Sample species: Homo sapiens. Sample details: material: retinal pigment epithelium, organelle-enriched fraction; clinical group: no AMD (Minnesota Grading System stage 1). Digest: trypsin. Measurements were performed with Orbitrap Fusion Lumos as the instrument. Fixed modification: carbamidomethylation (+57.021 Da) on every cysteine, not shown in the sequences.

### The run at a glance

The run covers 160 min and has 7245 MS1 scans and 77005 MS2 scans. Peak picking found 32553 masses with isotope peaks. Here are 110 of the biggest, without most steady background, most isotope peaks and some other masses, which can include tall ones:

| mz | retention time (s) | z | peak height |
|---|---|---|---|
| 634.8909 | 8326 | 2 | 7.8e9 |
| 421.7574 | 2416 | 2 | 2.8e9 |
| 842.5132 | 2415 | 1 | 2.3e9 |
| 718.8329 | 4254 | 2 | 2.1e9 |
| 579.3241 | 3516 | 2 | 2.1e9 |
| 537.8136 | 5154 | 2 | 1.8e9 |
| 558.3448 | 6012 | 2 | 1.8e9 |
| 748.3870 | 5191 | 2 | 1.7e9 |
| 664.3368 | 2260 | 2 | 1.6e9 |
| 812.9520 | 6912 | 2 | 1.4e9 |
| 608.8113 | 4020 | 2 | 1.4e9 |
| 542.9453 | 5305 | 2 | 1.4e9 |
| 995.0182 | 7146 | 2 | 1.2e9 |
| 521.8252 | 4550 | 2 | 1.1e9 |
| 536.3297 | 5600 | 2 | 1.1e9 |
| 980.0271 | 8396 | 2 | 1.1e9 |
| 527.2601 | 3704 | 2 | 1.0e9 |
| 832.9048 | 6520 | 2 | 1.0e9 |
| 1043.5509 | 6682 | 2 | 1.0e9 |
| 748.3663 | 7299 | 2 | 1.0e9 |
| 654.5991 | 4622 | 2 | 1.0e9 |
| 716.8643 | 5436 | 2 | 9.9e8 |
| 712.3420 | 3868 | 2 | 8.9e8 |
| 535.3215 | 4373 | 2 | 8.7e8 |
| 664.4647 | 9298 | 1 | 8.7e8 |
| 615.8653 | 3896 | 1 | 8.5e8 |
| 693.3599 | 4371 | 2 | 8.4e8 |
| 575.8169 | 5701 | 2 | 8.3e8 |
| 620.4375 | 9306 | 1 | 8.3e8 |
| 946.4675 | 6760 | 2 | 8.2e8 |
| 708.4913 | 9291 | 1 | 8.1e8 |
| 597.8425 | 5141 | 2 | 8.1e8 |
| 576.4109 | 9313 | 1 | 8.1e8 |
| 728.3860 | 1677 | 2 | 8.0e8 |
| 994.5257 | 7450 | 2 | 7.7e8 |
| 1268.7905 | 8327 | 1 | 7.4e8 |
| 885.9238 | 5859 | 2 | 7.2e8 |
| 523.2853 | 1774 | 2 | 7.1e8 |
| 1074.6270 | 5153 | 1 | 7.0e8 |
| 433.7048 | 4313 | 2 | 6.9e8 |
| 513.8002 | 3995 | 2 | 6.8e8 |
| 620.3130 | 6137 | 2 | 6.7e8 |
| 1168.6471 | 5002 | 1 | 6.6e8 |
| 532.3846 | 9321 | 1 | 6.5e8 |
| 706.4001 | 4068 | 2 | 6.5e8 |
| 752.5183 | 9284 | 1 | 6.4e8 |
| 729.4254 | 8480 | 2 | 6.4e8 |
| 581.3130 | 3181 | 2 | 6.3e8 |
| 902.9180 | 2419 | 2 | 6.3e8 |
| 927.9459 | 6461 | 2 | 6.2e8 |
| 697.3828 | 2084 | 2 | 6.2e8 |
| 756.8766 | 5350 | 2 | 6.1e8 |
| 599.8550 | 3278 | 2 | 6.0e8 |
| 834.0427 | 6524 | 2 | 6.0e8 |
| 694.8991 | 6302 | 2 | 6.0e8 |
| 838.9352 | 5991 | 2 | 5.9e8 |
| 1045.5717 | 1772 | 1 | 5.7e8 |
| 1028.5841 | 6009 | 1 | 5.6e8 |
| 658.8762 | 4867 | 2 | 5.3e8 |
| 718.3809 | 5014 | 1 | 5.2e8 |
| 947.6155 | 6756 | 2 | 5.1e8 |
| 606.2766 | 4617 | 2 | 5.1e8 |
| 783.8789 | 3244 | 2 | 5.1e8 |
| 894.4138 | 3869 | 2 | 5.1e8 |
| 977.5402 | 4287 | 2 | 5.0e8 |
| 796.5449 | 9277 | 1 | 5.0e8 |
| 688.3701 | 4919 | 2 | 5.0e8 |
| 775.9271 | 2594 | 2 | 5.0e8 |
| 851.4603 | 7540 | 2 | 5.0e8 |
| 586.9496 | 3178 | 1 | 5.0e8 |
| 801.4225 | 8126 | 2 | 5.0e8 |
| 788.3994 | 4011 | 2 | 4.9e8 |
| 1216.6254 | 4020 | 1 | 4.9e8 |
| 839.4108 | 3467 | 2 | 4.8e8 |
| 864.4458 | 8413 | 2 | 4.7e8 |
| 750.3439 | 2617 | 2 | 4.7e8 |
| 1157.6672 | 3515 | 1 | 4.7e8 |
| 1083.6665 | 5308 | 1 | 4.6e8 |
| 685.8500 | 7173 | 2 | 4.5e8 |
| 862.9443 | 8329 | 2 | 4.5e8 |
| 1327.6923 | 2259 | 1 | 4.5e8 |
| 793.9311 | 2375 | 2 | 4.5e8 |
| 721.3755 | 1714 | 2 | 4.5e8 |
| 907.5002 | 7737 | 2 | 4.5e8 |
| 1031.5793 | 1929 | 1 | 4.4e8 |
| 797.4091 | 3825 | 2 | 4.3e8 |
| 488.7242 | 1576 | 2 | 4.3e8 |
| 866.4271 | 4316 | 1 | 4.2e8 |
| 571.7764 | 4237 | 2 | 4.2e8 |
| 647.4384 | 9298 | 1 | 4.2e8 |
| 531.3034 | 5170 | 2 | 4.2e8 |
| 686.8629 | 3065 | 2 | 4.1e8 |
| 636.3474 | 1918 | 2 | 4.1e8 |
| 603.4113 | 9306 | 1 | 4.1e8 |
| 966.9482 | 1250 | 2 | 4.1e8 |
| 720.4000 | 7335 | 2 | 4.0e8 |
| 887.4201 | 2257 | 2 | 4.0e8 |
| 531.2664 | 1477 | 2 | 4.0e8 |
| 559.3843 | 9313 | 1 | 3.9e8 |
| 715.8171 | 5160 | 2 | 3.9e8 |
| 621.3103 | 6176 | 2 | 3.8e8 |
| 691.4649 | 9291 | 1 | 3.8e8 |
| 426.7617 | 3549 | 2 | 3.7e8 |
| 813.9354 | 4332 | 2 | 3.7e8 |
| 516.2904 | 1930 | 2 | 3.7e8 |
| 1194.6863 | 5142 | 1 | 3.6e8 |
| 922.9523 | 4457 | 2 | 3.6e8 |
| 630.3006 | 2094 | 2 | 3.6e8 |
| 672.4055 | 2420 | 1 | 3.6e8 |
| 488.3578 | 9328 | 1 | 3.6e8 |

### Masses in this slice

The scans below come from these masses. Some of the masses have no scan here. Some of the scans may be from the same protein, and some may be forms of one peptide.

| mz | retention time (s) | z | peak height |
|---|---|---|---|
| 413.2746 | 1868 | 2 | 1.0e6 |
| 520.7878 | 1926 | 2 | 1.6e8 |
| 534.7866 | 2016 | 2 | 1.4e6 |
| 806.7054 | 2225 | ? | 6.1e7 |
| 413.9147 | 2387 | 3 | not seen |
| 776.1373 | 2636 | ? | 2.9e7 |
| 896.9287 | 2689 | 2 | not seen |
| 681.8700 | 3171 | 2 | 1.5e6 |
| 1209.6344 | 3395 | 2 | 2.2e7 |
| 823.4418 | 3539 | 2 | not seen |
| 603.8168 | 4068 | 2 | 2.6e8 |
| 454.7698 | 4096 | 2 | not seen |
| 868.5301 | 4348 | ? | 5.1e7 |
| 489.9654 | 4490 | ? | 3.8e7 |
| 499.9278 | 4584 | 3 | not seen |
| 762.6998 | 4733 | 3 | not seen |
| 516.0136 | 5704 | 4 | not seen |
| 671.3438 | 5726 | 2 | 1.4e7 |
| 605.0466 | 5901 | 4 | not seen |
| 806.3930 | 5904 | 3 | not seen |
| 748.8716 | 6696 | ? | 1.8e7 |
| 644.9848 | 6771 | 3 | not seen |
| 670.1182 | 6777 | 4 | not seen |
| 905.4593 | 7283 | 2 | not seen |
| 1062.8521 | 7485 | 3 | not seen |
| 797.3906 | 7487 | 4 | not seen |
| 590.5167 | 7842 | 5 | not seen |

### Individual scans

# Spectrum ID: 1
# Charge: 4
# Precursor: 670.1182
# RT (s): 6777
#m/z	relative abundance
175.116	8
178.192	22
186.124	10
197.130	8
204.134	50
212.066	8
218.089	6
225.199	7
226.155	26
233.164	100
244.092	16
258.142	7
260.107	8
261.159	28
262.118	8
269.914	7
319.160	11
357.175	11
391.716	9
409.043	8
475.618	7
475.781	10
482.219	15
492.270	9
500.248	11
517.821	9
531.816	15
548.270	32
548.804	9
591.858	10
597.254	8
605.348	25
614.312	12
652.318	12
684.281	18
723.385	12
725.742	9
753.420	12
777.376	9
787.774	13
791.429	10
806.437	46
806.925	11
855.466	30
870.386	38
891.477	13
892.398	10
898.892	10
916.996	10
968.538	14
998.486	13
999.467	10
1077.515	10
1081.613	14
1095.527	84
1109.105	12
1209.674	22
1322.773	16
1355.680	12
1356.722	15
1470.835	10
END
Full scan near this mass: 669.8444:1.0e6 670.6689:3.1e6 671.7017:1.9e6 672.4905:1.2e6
Annotation: {"y(2)-H2O": 186.124, "y(2)": 204.134, "internal PK": 226.155, "a(2)": 233.164, "internal GGE": 244.092, "b(2)": 261.159, "internal FGG": 262.118, "y(3)": 319.160, "internal GGEI": 357.175, "y(4)": 482.219, "b(9)^2": 492.270, "y(10)^2": 548.270, "b(10)^2": 548.804, "y(5)": 597.254, "b(11)^2": 605.348, "internal PKSVSD": 614.312, "y(6)": 684.281, "y(14)^2": 791.429, "y(22)^3": 806.437, "y(23)^3": 855.466, "y(8)": 870.386, "y(9)": 998.486, "y(10)-H2O": 1077.515, "y(10)": 1095.527, "b(12)": 1322.773, "y(12)": 1355.680}
First choice: IFGGEIKTHILLFLPKSVSDYDGK
Confidence: 0.99
Also possible: nothing close
Protein: Protein disulfide-isomerase (P4HB, P07237)

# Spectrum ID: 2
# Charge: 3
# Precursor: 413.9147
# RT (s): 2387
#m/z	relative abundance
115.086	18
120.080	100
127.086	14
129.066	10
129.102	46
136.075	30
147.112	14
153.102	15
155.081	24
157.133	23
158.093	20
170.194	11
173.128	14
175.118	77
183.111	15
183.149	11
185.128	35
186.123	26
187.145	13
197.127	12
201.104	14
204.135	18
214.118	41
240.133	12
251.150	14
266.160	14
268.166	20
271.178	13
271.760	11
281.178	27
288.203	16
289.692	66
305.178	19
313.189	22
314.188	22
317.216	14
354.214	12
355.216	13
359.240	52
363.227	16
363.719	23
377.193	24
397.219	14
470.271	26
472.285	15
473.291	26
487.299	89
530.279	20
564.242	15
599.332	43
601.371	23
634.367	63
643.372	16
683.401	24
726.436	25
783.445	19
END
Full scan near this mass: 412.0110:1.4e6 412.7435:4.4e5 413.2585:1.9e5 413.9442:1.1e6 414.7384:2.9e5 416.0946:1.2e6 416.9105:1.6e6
Annotation: {"Imm-F": 120.080, "y(1)-NH3": 158.093, "y(1)": 175.118, "b(2)": 266.160, "y(2)-NH3": 271.178, "y(2)": 288.203, "internal QAL": 313.189, "y(3)": 359.240, "y(4)-NH3": 470.271, "y(4)": 487.299, "y(5)": 634.367}
First choice: HKLQVFQALR
Confidence: 0.98
Also possible: nothing close
Protein: GDH/6PGL endoplasmic bifunctional protein (H6PD, O95479)

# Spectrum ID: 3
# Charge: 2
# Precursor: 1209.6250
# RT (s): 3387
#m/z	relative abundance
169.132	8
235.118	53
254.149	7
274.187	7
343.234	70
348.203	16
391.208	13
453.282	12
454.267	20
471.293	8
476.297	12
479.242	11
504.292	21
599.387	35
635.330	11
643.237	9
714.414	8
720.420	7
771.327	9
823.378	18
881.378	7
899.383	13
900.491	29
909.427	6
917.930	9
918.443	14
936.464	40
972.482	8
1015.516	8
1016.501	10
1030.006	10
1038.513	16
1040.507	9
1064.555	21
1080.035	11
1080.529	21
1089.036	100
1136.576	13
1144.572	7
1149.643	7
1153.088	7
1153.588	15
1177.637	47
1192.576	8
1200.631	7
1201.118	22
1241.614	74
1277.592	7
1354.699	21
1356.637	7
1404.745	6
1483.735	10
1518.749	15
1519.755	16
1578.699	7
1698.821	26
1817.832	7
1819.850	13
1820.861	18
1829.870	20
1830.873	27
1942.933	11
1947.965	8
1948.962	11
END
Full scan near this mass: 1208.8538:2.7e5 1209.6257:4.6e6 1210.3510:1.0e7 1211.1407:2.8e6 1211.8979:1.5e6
Annotation: {"internal PH": 235.118, "y(3)": 343.234, "internal PHL": 348.203, "y(4)-H2O": 453.282, "y(4)-NH3": 454.267, "y(4)": 471.293, "b(4)": 476.297, "internal PHLM": 479.242, "y(5)": 599.387, "internal PEDWD": 643.237, "y(6)": 714.414, "b(6)": 720.420, "internal PEDWDK": 771.327, "y(7)": 900.491, "y(8)": 1015.516, "b(17)-NH3^2": 1030.006, "b(17)^2": 1038.513, "y(17)^2": 1040.507, "b(9)": 1064.555, "y(18)-H2O^2": 1080.035, "y(18)-NH3^2": 1080.529, "y(18)^2": 1089.036, "b(19)^2": 1136.576, "y(9)": 1144.572, "a(10)": 1149.643, "y(19)^2": 1153.088, "y(19)^2+i": 1153.588, "b(10)": 1177.637, "p-H2O^2": 1200.631, "p-NH3^2": 1201.118, "y(10)": 1241.614, "y(11)": 1354.699, "y(12)": 1483.735, "b(13)": 1518.749, "b(13)+i": 1519.755, "y(14)": 1698.821, "b(15)": 1819.850, "b(15)+i": 1820.861, "y(15)": 1829.870, "y(15)+i": 1830.873, "y(16)": 1942.933, "b(16)": 1947.965, "b(16)+i": 1948.962}
First choice: IKPHLMSQELPEDWDKQPVK
Confidence: 0.99
Also possible: nothing close
Protein: Protein disulfide-isomerase (P4HB, P07237)

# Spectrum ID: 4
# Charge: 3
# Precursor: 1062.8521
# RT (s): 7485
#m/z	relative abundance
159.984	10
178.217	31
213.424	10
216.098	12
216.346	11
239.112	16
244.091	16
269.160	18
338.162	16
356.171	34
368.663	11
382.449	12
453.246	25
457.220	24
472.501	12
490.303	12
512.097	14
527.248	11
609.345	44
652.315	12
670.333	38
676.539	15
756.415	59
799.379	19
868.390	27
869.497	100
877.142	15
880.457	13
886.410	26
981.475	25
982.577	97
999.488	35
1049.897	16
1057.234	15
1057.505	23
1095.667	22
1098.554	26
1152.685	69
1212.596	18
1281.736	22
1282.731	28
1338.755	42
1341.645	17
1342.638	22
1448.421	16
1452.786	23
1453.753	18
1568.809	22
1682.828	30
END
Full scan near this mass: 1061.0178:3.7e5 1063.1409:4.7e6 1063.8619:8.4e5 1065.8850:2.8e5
Annotation: {"internal TN": 216.098, "internal HT": 239.112, "internal NE": 244.091, "y(2)": 269.160, "b(3)-H2O": 338.162, "b(3)": 356.171, "y(4)": 453.246, "b(4)": 457.220, "y(5)": 609.345, "b(6)-H2O": 652.315, "b(6)": 670.333, "y(6)": 756.415, "b(7)": 799.379, "b(8)-H2O": 868.390, "y(7)": 869.497, "b(8)": 886.410, "b(9)-H2O": 981.475, "y(8)": 982.577, "b(9)": 999.488, "y(9)": 1095.667, "b(10)": 1098.554, "y(10)": 1152.685, "b(11)": 1212.596, "y(11)": 1281.736, "y(11)+i": 1282.731, "y(12)": 1338.755, "b(12)": 1341.645, "b(12)+i": 1342.638, "y(13)": 1452.786, "y(15)": 1682.828}
First choice: FAHTNVESLVNEYDDNGEGIILFRPSHL
Confidence: 0.99
Also possible: nothing close
Protein: Protein disulfide-isomerase A3 (PDIA3, P30101)

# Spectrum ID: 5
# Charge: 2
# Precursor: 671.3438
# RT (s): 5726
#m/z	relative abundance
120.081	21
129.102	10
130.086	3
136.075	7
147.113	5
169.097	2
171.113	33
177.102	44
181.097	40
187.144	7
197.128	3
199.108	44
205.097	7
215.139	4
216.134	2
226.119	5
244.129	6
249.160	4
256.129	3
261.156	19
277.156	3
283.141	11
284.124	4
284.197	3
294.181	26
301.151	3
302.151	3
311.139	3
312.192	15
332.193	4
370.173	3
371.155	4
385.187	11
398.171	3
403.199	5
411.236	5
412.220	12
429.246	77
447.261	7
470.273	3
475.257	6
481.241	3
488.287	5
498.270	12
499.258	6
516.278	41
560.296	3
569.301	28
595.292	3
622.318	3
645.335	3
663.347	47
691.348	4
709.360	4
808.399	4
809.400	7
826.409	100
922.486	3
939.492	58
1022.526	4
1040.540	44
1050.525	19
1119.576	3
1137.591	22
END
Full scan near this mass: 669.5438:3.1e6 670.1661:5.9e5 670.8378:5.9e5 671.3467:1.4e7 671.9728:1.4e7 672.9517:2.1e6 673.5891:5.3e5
Annotation: {"Imm-F": 120.081, "y(1)-H2O": 129.102, "y(1)-NH3": 130.086, "Imm-Y": 136.075, "y(1)": 147.113, "internal PA": 169.097, "internal PT-CO": 171.113, "a(2)": 177.102, "internal PT-H2O": 181.097, "internal TI-CO": 187.144, "internal TI-H2O": 197.128, "internal PT": 199.108, "b(2)": 205.097, "internal TI": 215.139, "y(2)-NH3": 244.129, "internal IY-CO": 249.160, "internal SPA": 256.129, "y(2)": 261.156, "internal IY": 277.156, "internal PAN": 283.141, "internal PTI-H2O": 294.181, "b(3)": 302.151, "internal YF": 311.139, "internal PTI": 312.192, "y(3)": 332.193, "internal SPAN": 370.173, "b(4)-H2O": 385.187, "internal YFS": 398.171, "b(4)": 403.199, "y(4)-H2O": 411.236, "y(4)-NH3": 412.220, "y(4)": 429.246, "internal PTIY": 475.257, "a(5)": 488.287, "b(5)-H2O": 498.270, "b(5)": 516.278, "y(10)-H2O^2": 560.296, "y(10)^2": 569.301, "y(6)-H2O": 645.335, "y(6)": 663.347, "internal PTIYFS": 709.360, "b(7)-H2O": 808.399, "b(7)": 826.409, "y(8)": 939.492, "y(9)-H2O": 1022.526, "y(9)": 1040.540, "y(10)-H2O": 1119.576, "y(10)": 1137.591}
First choice: GFPTIYFSPANK
Confidence: 0.99
Also possible: nothing close
Protein: Protein disulfide-isomerase A3 (PDIA3, P30101)

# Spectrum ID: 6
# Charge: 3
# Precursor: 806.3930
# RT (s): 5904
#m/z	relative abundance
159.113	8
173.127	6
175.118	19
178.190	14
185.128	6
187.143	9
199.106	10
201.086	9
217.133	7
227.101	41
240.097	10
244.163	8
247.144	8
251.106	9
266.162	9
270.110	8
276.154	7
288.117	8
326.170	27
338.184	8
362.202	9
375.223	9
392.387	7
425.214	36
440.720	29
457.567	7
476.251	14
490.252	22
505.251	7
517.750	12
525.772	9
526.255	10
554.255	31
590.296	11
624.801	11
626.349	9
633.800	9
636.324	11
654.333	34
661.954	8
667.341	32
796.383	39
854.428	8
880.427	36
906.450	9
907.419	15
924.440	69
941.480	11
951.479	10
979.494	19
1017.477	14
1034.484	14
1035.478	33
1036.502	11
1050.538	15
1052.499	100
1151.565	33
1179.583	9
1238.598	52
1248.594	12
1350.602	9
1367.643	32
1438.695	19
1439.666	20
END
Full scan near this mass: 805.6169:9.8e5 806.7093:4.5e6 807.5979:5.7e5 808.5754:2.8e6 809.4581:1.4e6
Annotation: {"y(1)": 175.118, "internal PE-CO": 199.106, "internal AE": 201.086, "internal PE": 227.101, "b(2)": 266.162, "internal AES-H2O": 270.110, "internal AES": 288.117, "internal PEV": 326.170, "y(2)": 338.184, "y(3)": 425.214, "b(8)^2": 440.720, "b(9)^2": 490.252, "y(8)-H2O^2": 517.750, "b(10)^2": 525.772, "y(4)": 554.255, "b(11)^2": 590.296, "b(12)-H2O^2": 624.801, "b(12)^2": 633.800, "b(6)-H2O": 636.324, "b(6)": 654.333, "y(5)": 667.341, "y(6)": 796.383, "b(8)": 880.427, "y(7)-NH3": 907.419, "y(7)": 924.440, "b(9)": 979.494, "y(8)-H2O": 1034.484, "y(8)-NH3": 1035.478, "b(10)": 1050.538, "y(8)": 1052.499, "y(9)": 1151.565, "b(11)": 1179.583, "y(10)": 1238.598, "b(12)-H2O": 1248.594, "y(11)-NH3": 1350.602, "y(11)": 1367.643, "y(12)": 1438.695}
First choice: HKGSPFPEVAESVQQELESYR
Confidence: 0.99
Also possible: nothing close
Protein: Sec1 family domain-containing protein 1 (SCFD1, Q8WVM8)

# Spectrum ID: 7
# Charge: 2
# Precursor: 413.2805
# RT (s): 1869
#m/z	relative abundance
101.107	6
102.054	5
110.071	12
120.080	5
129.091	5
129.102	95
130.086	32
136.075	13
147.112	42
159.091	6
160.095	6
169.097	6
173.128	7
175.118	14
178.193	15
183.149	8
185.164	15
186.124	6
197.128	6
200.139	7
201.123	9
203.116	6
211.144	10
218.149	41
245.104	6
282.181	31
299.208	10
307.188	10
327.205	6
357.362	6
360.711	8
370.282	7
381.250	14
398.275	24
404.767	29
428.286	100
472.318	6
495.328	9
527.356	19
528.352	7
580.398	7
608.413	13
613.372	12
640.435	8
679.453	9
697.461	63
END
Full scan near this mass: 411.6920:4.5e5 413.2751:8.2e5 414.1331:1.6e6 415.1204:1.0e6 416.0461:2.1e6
Annotation: {"a(1)": 101.107, "y(1)-H2O": 129.102, "y(1)-NH3": 130.086, "y(1)": 147.112, "b(2)-NH3": 169.097, "internal PL-CO": 183.149, "b(2)": 186.124, "internal VP": 197.128, "y(2)-H2O": 200.139, "y(2)-NH3": 201.123, "internal PL": 211.144, "y(2)": 218.149, "b(3)-NH3": 282.181, "b(3)": 299.208, "a(4)": 370.282, "b(4)-NH3": 381.250, "b(4)": 398.275, "p-NH3^2": 404.767, "y(4)": 428.286, "b(5)": 495.328, "y(5)": 527.356, "b(6)": 608.413, "y(6)": 640.435, "b(7)": 679.453, "y(7)": 697.461}
First choice: KGIVPLAK
Confidence: 0.99
Also possible: nothing close
Protein: Protein disulfide-isomerase A3 (PDIA3, P30101)

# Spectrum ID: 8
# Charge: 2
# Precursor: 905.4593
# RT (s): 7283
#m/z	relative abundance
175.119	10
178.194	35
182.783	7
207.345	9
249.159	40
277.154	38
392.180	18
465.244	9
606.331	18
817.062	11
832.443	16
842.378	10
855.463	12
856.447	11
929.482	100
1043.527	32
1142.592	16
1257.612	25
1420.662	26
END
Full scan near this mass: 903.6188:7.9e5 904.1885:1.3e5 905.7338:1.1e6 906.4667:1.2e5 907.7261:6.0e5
Annotation: {"y(1)": 175.119, "a(2)": 249.159, "b(2)": 277.154, "internal LYD": 392.180, "y(8)^2": 465.244, "y(5)": 606.331, "y(8)": 929.482, "y(9)": 1043.527, "y(10)": 1142.592, "y(11)": 1257.612, "y(12)": 1420.662}
First choice: YLLYDVNPPEGFNLR
Confidence: 0.99
Also possible: nothing close
Protein: GDP-fucose protein O-fucosyltransferase 2 (POFUT2, Q9Y2G5)

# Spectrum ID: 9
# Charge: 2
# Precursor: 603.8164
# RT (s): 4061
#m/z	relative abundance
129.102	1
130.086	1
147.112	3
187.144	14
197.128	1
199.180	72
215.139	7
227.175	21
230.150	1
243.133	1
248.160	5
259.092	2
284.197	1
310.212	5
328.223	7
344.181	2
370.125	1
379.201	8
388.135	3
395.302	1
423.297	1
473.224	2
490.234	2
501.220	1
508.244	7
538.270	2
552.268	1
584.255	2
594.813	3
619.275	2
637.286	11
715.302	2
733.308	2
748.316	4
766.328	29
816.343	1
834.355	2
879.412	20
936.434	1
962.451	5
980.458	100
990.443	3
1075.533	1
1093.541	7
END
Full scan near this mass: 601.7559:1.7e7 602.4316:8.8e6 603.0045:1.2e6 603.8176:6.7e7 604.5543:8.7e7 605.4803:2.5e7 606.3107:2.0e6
Annotation: {"y(1)-H2O": 129.102, "y(1)-NH3": 130.086, "y(1)": 147.112, "internal IT-CO": 187.144, "internal IT-H2O": 197.128, "a(2)": 199.180, "internal IT": 215.139, "b(2)": 227.175, "y(2)-H2O": 230.150, "internal LE": 243.133, "y(2)": 248.160, "internal EE": 259.092, "b(3)-H2O": 310.212, "b(3)": 328.223, "internal TLE": 344.181, "internal EEE-H2O": 370.125, "y(3)": 379.201, "internal EEE": 388.135, "b(4)-H2O": 423.297, "internal TLEE": 473.224, "y(4)-H2O": 490.234, "internal LEEE": 501.220, "y(4)": 508.244, "y(9)-H2O^2": 538.270, "p-H2O^2": 594.813, "y(5)-H2O": 619.275, "y(5)": 637.286, "y(6)-H2O": 748.316, "y(6)": 766.328, "y(7)": 879.412, "y(8)-H2O": 962.451, "y(8)": 980.458, "y(9)-H2O": 1075.533, "y(9)": 1093.541}
First choice: LITLEEEMTK
Confidence: 0.99
Also possible: nothing close
Protein: Protein disulfide-isomerase (P4HB, P07237)

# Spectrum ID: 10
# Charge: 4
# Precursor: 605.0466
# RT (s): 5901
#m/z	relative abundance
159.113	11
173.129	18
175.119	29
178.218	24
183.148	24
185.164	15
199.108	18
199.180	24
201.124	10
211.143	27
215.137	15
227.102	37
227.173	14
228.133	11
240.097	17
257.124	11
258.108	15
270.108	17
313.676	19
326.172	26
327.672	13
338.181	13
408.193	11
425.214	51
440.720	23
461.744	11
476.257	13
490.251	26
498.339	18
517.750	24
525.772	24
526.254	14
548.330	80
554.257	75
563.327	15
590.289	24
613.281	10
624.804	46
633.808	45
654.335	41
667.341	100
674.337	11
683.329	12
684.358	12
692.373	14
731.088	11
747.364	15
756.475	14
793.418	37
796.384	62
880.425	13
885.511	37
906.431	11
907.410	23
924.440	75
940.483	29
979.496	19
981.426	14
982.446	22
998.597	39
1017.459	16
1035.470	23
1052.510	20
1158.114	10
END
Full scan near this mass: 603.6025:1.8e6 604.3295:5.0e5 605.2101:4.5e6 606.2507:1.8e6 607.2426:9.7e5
The same neutral mass as scan 6, at another charge and at about the same time. The peaks in common include that scan's y(1), y(2), y(3), y(4), y(5), y(6), y(7) and y(8).
Annotation: {"y(1)": 175.119, "internal PE-CO": 199.108, "internal PE": 227.102, "internal VQ": 228.133, "internal QE-H2O": 240.097, "internal QQ": 257.124, "internal QE": 258.108, "internal PEV": 326.172, "b(6)^2": 327.672, "y(2)": 338.181, "y(3)": 425.214, "b(8)^2": 440.720, "b(9)^2": 490.251, "y(8)-H2O^2": 517.750, "b(10)^2": 525.772, "y(4)": 554.257, "b(11)^2": 590.289, "internal PEVAES": 613.281, "b(12)-H2O^2": 624.804, "b(12)^2": 633.808, "b(6)": 654.335, "y(5)": 667.341, "b(13)-H2O^2": 674.337, "b(14)^2": 747.364, "y(6)": 796.384, "b(8)": 880.425, "y(7)-H2O": 906.431, "y(7)-NH3": 907.410, "y(7)": 924.440, "b(9)": 979.496, "y(8)-NH3": 1035.470, "y(8)": 1052.510}
First choice: HKGSPFPEVAESVQQELESYR
Confidence: 0.99
Also possible: nothing close
Protein: Sec1 family domain-containing protein 1 (SCFD1, Q8WVM8)

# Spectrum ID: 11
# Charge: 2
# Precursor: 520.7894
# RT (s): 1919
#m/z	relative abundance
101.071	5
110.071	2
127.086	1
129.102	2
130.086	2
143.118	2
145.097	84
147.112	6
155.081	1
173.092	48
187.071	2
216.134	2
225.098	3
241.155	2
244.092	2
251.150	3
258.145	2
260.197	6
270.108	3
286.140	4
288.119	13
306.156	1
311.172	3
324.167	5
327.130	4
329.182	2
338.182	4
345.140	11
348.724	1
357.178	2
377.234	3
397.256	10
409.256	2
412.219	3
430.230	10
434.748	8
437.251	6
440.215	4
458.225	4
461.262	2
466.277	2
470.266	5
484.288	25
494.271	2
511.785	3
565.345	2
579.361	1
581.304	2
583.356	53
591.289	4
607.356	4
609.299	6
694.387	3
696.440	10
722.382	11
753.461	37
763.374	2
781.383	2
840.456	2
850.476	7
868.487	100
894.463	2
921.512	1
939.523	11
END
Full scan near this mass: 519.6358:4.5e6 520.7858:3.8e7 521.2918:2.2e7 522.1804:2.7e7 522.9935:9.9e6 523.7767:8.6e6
Annotation: {"Imm-H": 110.071, "y(1)-H2O": 129.102, "y(1)-NH3": 130.086, "a(2)": 145.097, "y(1)": 147.112, "b(2)-H2O": 155.081, "b(2)": 173.092, "internal AD": 187.071, "internal SH": 225.098, "internal ADG": 244.092, "internal HL": 251.150, "y(2)": 260.197, "b(3)-H2O": 270.108, "internal DGI": 286.140, "b(3)": 288.119, "internal VSH-H2O": 306.156, "internal VSH": 324.167, "b(4)-H2O": 327.130, "internal SHL": 338.182, "b(4)": 345.140, "y(6)^2": 348.724, "internal ADGI": 357.178, "y(7)^2": 377.234, "y(3)": 397.256, "a(5)": 430.230, "y(8)^2": 434.748, "internal IVSH": 437.251, "b(5)-H2O": 440.215, "b(5)": 458.225, "y(9)-H2O^2": 461.262, "y(4)-H2O": 466.277, "y(9)^2": 470.266, "y(4)": 484.288, "p-H2O^2": 511.785, "y(5)-H2O": 565.345, "y(5)": 583.356, "y(6)": 696.440, "y(7)": 753.461, "b(8)-H2O": 763.374, "b(8)": 781.383, "y(8)-H2O": 850.476, "y(8)": 868.487, "b(9)": 894.463, "y(9)-H2O": 921.512, "y(9)": 939.523}
First choice: TADGIVSHLK
Confidence: 0.99
Also possible: nothing close
Protein: Protein disulfide-isomerase A3 (PDIA3, P30101)

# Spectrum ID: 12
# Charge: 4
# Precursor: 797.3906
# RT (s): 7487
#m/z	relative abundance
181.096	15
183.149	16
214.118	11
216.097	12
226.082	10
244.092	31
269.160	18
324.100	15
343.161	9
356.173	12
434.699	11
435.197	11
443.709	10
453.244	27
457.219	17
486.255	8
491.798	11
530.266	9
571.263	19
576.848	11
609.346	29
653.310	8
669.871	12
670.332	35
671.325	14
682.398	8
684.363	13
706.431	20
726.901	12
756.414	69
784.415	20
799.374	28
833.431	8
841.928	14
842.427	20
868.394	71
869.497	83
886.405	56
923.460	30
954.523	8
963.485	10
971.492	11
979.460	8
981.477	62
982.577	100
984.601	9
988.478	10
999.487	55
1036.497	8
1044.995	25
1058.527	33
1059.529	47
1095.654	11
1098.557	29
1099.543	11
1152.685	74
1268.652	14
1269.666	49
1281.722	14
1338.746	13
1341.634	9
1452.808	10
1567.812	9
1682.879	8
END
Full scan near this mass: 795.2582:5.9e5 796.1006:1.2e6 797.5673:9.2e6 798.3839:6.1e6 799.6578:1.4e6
The same neutral mass as scan 4, at another charge and at about the same time. Shared peaks include scan 4's y(6), y(7), y(8), y(9), y(10), y(11), y(12) and y(13).
Annotation: {"internal NV": 214.118, "internal TN": 216.097, "internal NE-H2O": 226.082, "internal NE": 244.092, "y(2)": 269.160, "internal NVE": 343.161, "b(3)": 356.173, "b(8)-H2O^2": 434.699, "b(8)-NH3^2": 435.197, "b(8)^2": 443.709, "y(4)": 453.244, "b(4)": 457.219, "y(8)^2": 491.798, "b(5)": 571.263, "y(10)^2": 576.848, "y(5)": 609.346, "b(6)-NH3": 653.310, "y(12)^2": 669.871, "b(6)": 670.332, "b(12)^2": 671.325, "y(13)^2": 726.901, "y(6)": 756.414, "y(14)^2": 784.415, "b(7)": 799.374, "y(15)^2": 841.928, "y(15)^2+i": 842.427, "b(8)-H2O": 868.394, "y(7)": 869.497, "b(8)": 886.405, "y(16)^2": 923.460, "a(9)": 971.492, "y(17)-NH3^2": 979.460, "b(9)-H2O": 981.477, "y(8)": 982.577, "b(9)": 999.487, "y(18)-NH3^2": 1036.497, "y(18)^2": 1044.995, "y(9)": 1095.654, "b(10)": 1098.557, "y(10)": 1152.685, "y(11)": 1281.722, "y(12)": 1338.746, "b(12)": 1341.634, "y(13)": 1452.808, "y(14)": 1567.812}
First choice: FAHTNVESLVNEYDDNGEGIILFRPSHL
Confidence: 0.99
Also possible: nothing close
Protein: Protein disulfide-isomerase A3 (PDIA3, P30101)

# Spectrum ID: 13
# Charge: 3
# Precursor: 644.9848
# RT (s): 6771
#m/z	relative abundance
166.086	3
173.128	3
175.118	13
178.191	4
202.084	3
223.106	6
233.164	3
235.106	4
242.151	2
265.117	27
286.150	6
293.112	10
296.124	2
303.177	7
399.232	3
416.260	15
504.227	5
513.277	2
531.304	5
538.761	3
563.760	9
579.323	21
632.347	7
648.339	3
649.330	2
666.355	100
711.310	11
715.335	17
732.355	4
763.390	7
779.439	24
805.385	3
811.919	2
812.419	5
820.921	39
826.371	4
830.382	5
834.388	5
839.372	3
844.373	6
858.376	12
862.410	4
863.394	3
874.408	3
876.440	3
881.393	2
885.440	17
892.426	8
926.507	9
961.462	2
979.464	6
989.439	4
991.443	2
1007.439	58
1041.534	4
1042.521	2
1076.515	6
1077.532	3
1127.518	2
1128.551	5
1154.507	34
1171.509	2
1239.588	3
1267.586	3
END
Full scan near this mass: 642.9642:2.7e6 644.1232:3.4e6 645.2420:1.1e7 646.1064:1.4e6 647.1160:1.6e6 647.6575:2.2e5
Annotation: {"y(1)": 175.118, "internal LQ": 242.151, "a(2)": 265.117, "y(2)-NH3": 286.150, "b(2)": 293.112, "y(2)": 303.177, "y(3)-NH3": 399.232, "y(3)": 416.260, "b(9)^2": 504.227, "y(4)": 579.323, "y(5)-H2O": 648.339, "y(5)-NH3": 649.330, "y(5)": 666.355, "y(6)": 779.439, "b(7)": 805.385, "y(14)-H2O^2": 811.919, "y(14)^2": 820.921, "b(8)-H2O": 874.408, "y(15)-H2O^2": 876.440, "y(15)^2": 885.440, "y(7)": 926.507, "b(9)": 1007.439, "y(8)": 1041.534, "b(10)": 1154.507, "a(11)": 1239.588, "b(11)": 1267.586}
First choice: YEGGRELSDFISYLQR
Confidence: 0.99
Also possible: nothing close
Protein: Protein disulfide-isomerase A3 (PDIA3, P30101)
Probable second peptide in the scan: YRDFEFPSEMTGIWR (3+), giving y(4) 531.304, y(5) 632.347, b(5) 711.310, y(6) 763.390, b(6) 858.376, y(7) 892.426, y(8) 979.464, y(9) 1076.515, b(9) 1171.509

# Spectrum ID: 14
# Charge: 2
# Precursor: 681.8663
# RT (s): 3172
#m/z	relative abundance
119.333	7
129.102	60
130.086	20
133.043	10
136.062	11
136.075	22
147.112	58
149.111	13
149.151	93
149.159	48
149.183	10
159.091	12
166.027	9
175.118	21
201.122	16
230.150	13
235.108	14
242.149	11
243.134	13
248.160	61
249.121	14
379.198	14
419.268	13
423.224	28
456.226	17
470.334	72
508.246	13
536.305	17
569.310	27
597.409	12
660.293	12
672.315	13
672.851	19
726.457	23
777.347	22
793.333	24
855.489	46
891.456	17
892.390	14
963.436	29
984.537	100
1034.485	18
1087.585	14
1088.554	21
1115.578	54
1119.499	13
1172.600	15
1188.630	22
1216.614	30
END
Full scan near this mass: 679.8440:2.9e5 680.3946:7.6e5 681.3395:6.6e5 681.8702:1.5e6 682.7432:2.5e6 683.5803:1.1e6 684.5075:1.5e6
Compared with scan 9, the neutral mass is about 156.10 Da heavier. Shared peaks include that scan's y(1), y(2), y(3) and y(4).
Annotation: {"y(1)-H2O": 129.102, "y(1)-NH3": 130.086, "y(1)": 147.112, "y(2)-H2O": 230.150, "internal LE": 243.134, "y(2)": 248.160, "y(3)": 379.198, "y(4)": 508.246, "b(5)": 597.409, "p-H2O^2": 672.851, "b(6)": 726.457, "b(7)": 855.489, "y(8)-NH3": 963.436, "b(8)": 984.537, "a(9)": 1087.585, "b(9)": 1115.578, "y(10)-H2O": 1188.630, "b(10)": 1216.614}
First choice: RLITLEEEMTK
Confidence: 0.99
Also possible: nothing close
Protein: Protein disulfide-isomerase (P4HB, P07237)

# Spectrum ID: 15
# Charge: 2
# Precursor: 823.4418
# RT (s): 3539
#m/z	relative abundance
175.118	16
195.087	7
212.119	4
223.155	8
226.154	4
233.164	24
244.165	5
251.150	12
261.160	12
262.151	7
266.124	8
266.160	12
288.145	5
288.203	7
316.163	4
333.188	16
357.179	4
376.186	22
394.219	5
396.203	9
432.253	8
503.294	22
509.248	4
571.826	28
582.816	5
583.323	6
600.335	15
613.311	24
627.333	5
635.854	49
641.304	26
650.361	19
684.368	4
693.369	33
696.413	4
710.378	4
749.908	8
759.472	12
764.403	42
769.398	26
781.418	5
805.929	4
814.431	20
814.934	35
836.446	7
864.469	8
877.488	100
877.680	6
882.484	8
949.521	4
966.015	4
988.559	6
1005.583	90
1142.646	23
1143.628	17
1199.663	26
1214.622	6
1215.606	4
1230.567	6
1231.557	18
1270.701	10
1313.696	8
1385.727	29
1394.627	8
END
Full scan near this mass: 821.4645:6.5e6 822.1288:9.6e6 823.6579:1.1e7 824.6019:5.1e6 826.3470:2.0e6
Annotation: {"y(1)": 175.118, "internal GH": 195.087, "a(2)": 233.164, "b(2)": 261.160, "y(2)": 262.151, "internal AGH": 266.124, "internal HK": 266.160, "y(3)-NH3": 316.163, "y(3)": 333.188, "internal LDAG": 357.179, "b(3)": 376.186, "internal AGHK": 394.219, "y(4)": 432.253, "y(5)": 503.294, "y(10)^2": 571.826, "y(11)^2": 600.335, "a(6)": 613.311, "y(12)^2": 635.854, "b(6)": 641.304, "y(6)": 650.361, "y(13)^2": 693.369, "y(14)^2": 749.908, "y(7)": 764.403, "b(7)": 769.398, "p-H2O^2": 814.431, "p-NH3^2": 814.934, "b(8)-H2O": 864.469, "y(8)": 877.488, "b(8)": 882.484, "y(9)-NH3": 988.559, "y(9)": 1005.583, "y(10)": 1142.646, "y(11)": 1199.663, "b(11)": 1214.622, "y(12)": 1270.701, "b(12)": 1313.696, "y(13)": 1385.727}
First choice: FLDAGHKLNFAVASR
Confidence: 0.99
Also possible: nothing close
Protein: Protein disulfide-isomerase A3 (PDIA3, P30101)

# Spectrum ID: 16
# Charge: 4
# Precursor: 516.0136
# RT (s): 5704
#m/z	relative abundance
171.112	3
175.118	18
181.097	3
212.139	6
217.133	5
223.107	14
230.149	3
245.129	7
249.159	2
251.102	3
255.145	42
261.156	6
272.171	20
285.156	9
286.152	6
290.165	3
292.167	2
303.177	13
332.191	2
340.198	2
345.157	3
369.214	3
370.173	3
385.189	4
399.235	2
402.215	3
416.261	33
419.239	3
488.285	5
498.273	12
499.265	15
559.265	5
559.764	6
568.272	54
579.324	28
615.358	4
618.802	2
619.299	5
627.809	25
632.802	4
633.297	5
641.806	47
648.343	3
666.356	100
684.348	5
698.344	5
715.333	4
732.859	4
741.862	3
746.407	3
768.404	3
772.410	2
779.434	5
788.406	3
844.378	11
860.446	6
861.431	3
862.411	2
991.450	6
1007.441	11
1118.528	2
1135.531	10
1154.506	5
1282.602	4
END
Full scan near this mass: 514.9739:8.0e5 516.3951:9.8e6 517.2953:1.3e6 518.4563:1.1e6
Relative to scan 13, this peptide measures about 128.09 Da heavier. Shared peaks include that scan's y(1), y(2), y(3), y(4), y(5) and y(6). Shifted by that mass, divided by the ion's charge: scan 13's b(9) to 1135.531 (b(10) here), b(9)^2 to 568.272 (b(10)^2 here), b(10) to 1282.602 (b(11) here).
Annotation: {"y(1)": 175.118, "internal SY-CO": 223.107, "internal SY": 251.102, "y(2)-NH3": 286.152, "y(4)^2": 290.165, "b(2)": 292.167, "y(2)": 303.177, "y(3)-NH3": 399.235, "y(3)": 416.261, "b(10)-H2O^2": 559.265, "b(10)-H2O^2+i": 559.764, "b(10)^2": 568.272, "y(4)": 579.324, "b(11)-H2O^2": 632.802, "b(11)-NH3^2": 633.297, "b(11)^2": 641.806, "y(5)-H2O": 648.343, "y(5)": 666.356, "b(12)^2": 698.344, "b(13)-H2O^2": 732.859, "b(13)^2": 741.862, "y(6)": 779.434, "b(10)": 1135.531, "b(11)": 1282.602}
First choice: KYEGGRELSDFISYLQR
Confidence: 0.99
Also possible: nothing close
Protein: Protein disulfide-isomerase A3 (PDIA3, P30101)

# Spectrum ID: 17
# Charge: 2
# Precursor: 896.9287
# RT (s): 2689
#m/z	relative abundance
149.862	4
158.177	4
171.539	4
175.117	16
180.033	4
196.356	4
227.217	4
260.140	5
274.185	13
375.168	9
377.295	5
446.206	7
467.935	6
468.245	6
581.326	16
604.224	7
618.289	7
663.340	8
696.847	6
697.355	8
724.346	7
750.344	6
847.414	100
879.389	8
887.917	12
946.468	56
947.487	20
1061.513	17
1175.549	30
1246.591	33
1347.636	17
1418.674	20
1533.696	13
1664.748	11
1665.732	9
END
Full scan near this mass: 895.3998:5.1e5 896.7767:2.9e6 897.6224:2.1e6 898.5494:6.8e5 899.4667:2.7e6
Annotation: {"y(1)": 175.117, "b(2)": 260.140, "y(2)": 274.185, "b(3)": 375.168, "b(4)": 446.206, "b(6)": 618.289, "y(5)": 663.340, "y(7)": 847.414, "p-H2O^2": 887.917, "y(9)": 1061.513, "y(10)": 1175.549, "y(11)": 1246.591, "y(12)": 1347.636, "y(13)": 1418.674, "y(14)": 1533.696, "y(15)": 1664.748}
First choice: KMDATANDVPSPYEVR
Confidence: 0.99
Also possible: nothing close
Protein: Protein disulfide-isomerase A3 (PDIA3, P30101)

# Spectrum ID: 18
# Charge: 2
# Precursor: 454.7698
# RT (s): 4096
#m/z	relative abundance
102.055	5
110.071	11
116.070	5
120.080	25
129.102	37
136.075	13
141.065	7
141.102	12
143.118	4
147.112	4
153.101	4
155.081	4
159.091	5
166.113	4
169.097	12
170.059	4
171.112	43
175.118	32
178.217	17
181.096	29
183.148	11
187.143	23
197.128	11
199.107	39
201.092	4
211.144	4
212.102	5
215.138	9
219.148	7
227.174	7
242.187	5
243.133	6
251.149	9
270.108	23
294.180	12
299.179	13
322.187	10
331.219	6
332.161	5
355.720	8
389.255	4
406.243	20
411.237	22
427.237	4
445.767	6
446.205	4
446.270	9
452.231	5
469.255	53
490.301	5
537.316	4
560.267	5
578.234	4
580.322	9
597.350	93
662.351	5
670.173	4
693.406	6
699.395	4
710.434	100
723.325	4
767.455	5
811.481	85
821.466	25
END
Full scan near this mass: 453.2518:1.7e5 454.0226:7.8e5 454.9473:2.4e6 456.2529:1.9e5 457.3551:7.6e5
Annotation: {"Imm-F": 120.080, "a(2)": 171.112, "y(1)": 175.118, "b(2)-H2O": 181.096, "internal TI-CO": 187.143, "internal TI-H2O": 197.128, "b(2)": 199.107, "internal TI": 215.138, "internal IK": 242.187, "b(5)^2": 294.180, "y(4)^2": 299.179, "y(2)": 322.187, "y(5)^2": 355.720, "internal IKF": 389.255, "y(6)^2": 406.243, "p-H2O^2": 445.767, "y(3)-NH3": 452.231, "y(3)": 469.255, "internal TIKF": 490.301, "y(4)-NH3": 580.322, "y(4)": 597.350, "y(5)-NH3": 693.406, "y(5)": 710.434, "y(6)": 811.481}
First choice: PTIKFFR
Confidence: 0.98
Also possible: nothing close
Protein: Protein disulfide-isomerase (P4HB, P07237) (or a close relative)

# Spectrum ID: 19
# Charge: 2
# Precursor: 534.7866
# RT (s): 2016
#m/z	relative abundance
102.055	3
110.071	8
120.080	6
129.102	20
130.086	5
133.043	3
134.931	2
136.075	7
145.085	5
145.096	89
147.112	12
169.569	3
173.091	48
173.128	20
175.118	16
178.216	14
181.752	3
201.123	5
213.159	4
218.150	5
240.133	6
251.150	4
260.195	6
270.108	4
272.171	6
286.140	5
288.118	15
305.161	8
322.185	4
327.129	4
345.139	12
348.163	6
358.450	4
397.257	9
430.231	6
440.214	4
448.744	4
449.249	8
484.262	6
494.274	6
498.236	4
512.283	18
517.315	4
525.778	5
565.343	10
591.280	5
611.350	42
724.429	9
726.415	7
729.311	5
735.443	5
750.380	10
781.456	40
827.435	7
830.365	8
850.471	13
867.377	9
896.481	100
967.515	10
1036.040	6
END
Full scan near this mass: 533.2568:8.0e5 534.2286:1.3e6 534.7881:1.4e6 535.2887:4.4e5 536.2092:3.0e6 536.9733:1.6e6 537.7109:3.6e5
Relative to scan 11, this peptide measures about 27.99 Da heavier. The peaks in common include that scan's b(2), b(3), b(4), y(1), y(2) and y(3). Shifted by that mass: scan 11's y(4) to 512.283, y(5) to 611.350, y(6) to 724.429, y(7) to 781.456, y(8) to 896.481.
Annotation: {"Imm-H": 110.071, "y(1)-H2O": 129.102, "y(1)-NH3": 130.086, "a(2)": 145.096, "y(1)": 147.112, "b(2)": 173.091, "internal IV": 213.159, "internal HL": 251.150, "y(2)": 260.195, "b(3)-H2O": 270.108, "internal DGI": 286.140, "b(3)": 288.118, "b(4)-H2O": 327.129, "b(4)": 345.139, "y(3)": 397.257, "b(5)-H2O": 440.214, "y(8)^2": 448.744, "y(9)^2": 484.262, "y(4)-H2O": 494.274, "y(4)": 512.283, "p-H2O^2": 525.778, "y(5)": 611.350, "y(6)": 724.429, "y(7)": 781.456, "y(8)": 896.481, "y(9)": 967.515}
First choice: TADGIVS[Formyl]HLK
Confidence: 0.90
Also possible: nothing close
Protein: Protein disulfide-isomerase A3 (PDIA3, P30101)

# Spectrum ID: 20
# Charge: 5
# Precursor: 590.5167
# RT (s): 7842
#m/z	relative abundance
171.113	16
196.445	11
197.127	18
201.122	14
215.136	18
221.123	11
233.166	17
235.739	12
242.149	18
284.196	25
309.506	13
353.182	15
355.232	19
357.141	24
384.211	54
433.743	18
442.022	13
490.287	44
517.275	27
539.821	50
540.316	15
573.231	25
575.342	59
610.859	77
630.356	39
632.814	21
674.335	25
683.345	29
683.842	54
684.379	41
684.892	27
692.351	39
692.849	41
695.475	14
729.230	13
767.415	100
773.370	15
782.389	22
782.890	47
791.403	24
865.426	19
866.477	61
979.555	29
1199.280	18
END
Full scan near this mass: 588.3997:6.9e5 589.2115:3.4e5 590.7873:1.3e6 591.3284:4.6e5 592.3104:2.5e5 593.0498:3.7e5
Annotation: {"internal AV": 171.113, "internal SL": 201.122, "a(2)": 215.136, "internal LQ": 242.149, "internal AVL": 284.196, "b(3)-H2O": 353.182, "internal AAVL": 355.232, "y(6)^2": 384.211, "y(7)^2": 433.743, "y(8)^2": 490.287, "y(4)": 517.275, "y(9)^2": 539.821, "y(10)^2": 575.342, "y(11)^2": 610.859, "y(5)": 630.356, "b(11)-H2O^2": 632.814, "b(12)-H2O^2": 683.345, "b(12)-NH3^2": 683.842, "b(12)^2": 692.351, "b(12)^2+i": 692.849, "y(6)": 767.415, "b(14)-H2O^2": 782.389, "b(14)-NH3^2": 782.890, "b(14)^2": 791.403, "y(7)": 866.477, "y(8)": 979.555}
First choice: ELQKPDSFHSLTPTFAAVLVHIDNLR
Confidence: 0.90
Also possible: nothing close
Protein: GDH/6PGL endoplasmic bifunctional protein (H6PD, O95479)

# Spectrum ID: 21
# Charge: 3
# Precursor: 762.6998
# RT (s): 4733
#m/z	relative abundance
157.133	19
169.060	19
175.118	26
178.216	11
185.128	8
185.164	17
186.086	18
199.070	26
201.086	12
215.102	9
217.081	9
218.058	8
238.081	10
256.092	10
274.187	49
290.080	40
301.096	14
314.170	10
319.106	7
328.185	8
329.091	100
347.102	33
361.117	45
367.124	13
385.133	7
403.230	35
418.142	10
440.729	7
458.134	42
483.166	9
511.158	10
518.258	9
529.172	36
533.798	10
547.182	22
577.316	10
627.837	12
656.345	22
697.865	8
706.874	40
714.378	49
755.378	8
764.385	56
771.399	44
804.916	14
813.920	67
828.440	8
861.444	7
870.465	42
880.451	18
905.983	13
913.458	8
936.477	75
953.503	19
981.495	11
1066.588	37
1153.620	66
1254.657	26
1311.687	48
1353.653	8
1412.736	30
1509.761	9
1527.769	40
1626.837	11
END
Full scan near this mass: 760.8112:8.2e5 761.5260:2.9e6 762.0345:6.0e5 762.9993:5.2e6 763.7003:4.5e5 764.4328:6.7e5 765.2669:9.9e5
Annotation: -
First choice: no confident match

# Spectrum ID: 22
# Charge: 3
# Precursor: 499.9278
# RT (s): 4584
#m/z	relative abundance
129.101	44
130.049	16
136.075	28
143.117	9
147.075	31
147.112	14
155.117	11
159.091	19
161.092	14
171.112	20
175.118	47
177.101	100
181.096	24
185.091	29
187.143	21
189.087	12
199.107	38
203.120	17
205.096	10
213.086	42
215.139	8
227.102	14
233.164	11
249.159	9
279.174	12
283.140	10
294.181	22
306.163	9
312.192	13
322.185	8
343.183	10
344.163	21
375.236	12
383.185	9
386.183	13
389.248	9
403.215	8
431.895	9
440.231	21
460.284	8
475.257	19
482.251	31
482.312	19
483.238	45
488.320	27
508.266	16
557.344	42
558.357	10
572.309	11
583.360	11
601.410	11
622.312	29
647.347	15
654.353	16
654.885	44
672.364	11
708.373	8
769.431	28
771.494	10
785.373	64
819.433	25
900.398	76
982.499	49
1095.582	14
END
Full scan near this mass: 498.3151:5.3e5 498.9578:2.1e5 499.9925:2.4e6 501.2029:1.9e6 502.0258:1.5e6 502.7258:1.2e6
Compared with scan 5, this peptide measures about 156.09 Da heavier. Recurring here: scan 5's b(2) and y(1). Shifted by that mass, divided by the ion's charge: scan 5's y(6) to 819.433 (y(7) here), y(8) to 1095.582 (y(9) here), y(10)^2 to 647.347 (y(11)^2 here).
Annotation: {"y(1)-H2O": 129.101, "Imm-Y": 136.075, "y(1)": 147.112, "a(2)": 177.101, "b(2)": 205.096, "y(5)^2": 279.174, "internal PAN": 283.140, "internal PTI-H2O": 294.181, "internal PTI": 312.192, "y(3)": 389.248, "y(4)": 460.284, "internal PTIY": 475.257, "y(8)-NH3^2": 483.238, "y(5)": 557.344, "y(11)^2": 647.347, "y(6)-H2O": 654.353, "y(6)": 672.364, "y(7)": 819.433, "y(8)": 982.499, "y(9)": 1095.582}
First choice: GFPTIYFS[Formyl]PANKK
Confidence: 0.90
Also possible: nothing close
Protein: Protein disulfide-isomerase A3 (PDIA3, P30101)

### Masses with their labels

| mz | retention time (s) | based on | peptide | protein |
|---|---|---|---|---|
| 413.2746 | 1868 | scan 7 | KGIVPLAK | PDIA3 |
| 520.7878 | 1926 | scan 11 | TADGIVSHLK | PDIA3 |
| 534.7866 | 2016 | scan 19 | TADGIVS[Formyl]HLK | PDIA3 |
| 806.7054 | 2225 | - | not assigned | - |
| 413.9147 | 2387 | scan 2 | HKLQVFQALR | H6PD |
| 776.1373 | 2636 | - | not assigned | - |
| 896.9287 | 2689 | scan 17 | KMDATANDVPSPYEVR | PDIA3 |
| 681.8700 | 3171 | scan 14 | RLITLEEEMTK | P4HB |
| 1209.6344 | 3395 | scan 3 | IKPHLMSQELPEDWDKQPVK | P4HB |
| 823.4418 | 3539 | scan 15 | FLDAGHKLNFAVASR | PDIA3 |
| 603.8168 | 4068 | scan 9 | LITLEEEMTK | P4HB |
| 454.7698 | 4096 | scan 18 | PTIKFFR | P4HB (or a close relative) |
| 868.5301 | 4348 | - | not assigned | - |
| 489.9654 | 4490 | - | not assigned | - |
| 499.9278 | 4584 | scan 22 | GFPTIYFS[Formyl]PANKK | PDIA3 |
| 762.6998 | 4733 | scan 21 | not assigned | - |
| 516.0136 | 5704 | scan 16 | KYEGGRELSDFISYLQR | PDIA3 |
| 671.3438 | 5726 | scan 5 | GFPTIYFSPANK | PDIA3 |
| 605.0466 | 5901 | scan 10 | HKGSPFPEVAESVQQELESYR | SCFD1 |
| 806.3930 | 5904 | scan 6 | HKGSPFPEVAESVQQELESYR | SCFD1 |
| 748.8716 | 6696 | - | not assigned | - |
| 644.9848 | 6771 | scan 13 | YEGGRELSDFISYLQR | PDIA3 |
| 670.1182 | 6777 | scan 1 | IFGGEIKTHILLFLPKSVSDYDGK | P4HB |
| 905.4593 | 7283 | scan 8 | YLLYDVNPPEGFNLR | POFUT2 |
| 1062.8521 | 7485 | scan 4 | FAHTNVESLVNEYDDNGEGIILFRPSHL | PDIA3 |
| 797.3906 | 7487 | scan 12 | FAHTNVESLVNEYDDNGEGIILFRPSHL | PDIA3 |
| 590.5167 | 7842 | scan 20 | ELQKPDSFHSLTPTFAAVLVHIDNLR | H6PD |

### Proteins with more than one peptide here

- Scans 1, 3, 9, 14 and 18: 5 peptides of Protein disulfide-isomerase (P4HB, P07237). These scans cover residues 100-106, 248-271, 316-326 and 351-370 of its 508 residues. 1 of the peptides could also come from a close relative.
- Scans 2 and 20: 2 peptides of GDH/6PGL endoplasmic bifunctional protein (H6PD, O95479). These scans cover residues 292-301 and 323-348 of its 791 residues.
- Scans 4, 5, 7, 11, 12, 13, 15, 16, 17, 19 and 22: 9 peptides of Protein disulfide-isomerase A3 (PDIA3, P30101). These scans cover residues 75-82, 120-129, 184-211, 290-304, 433-461 and 466-482 of its 505 residues.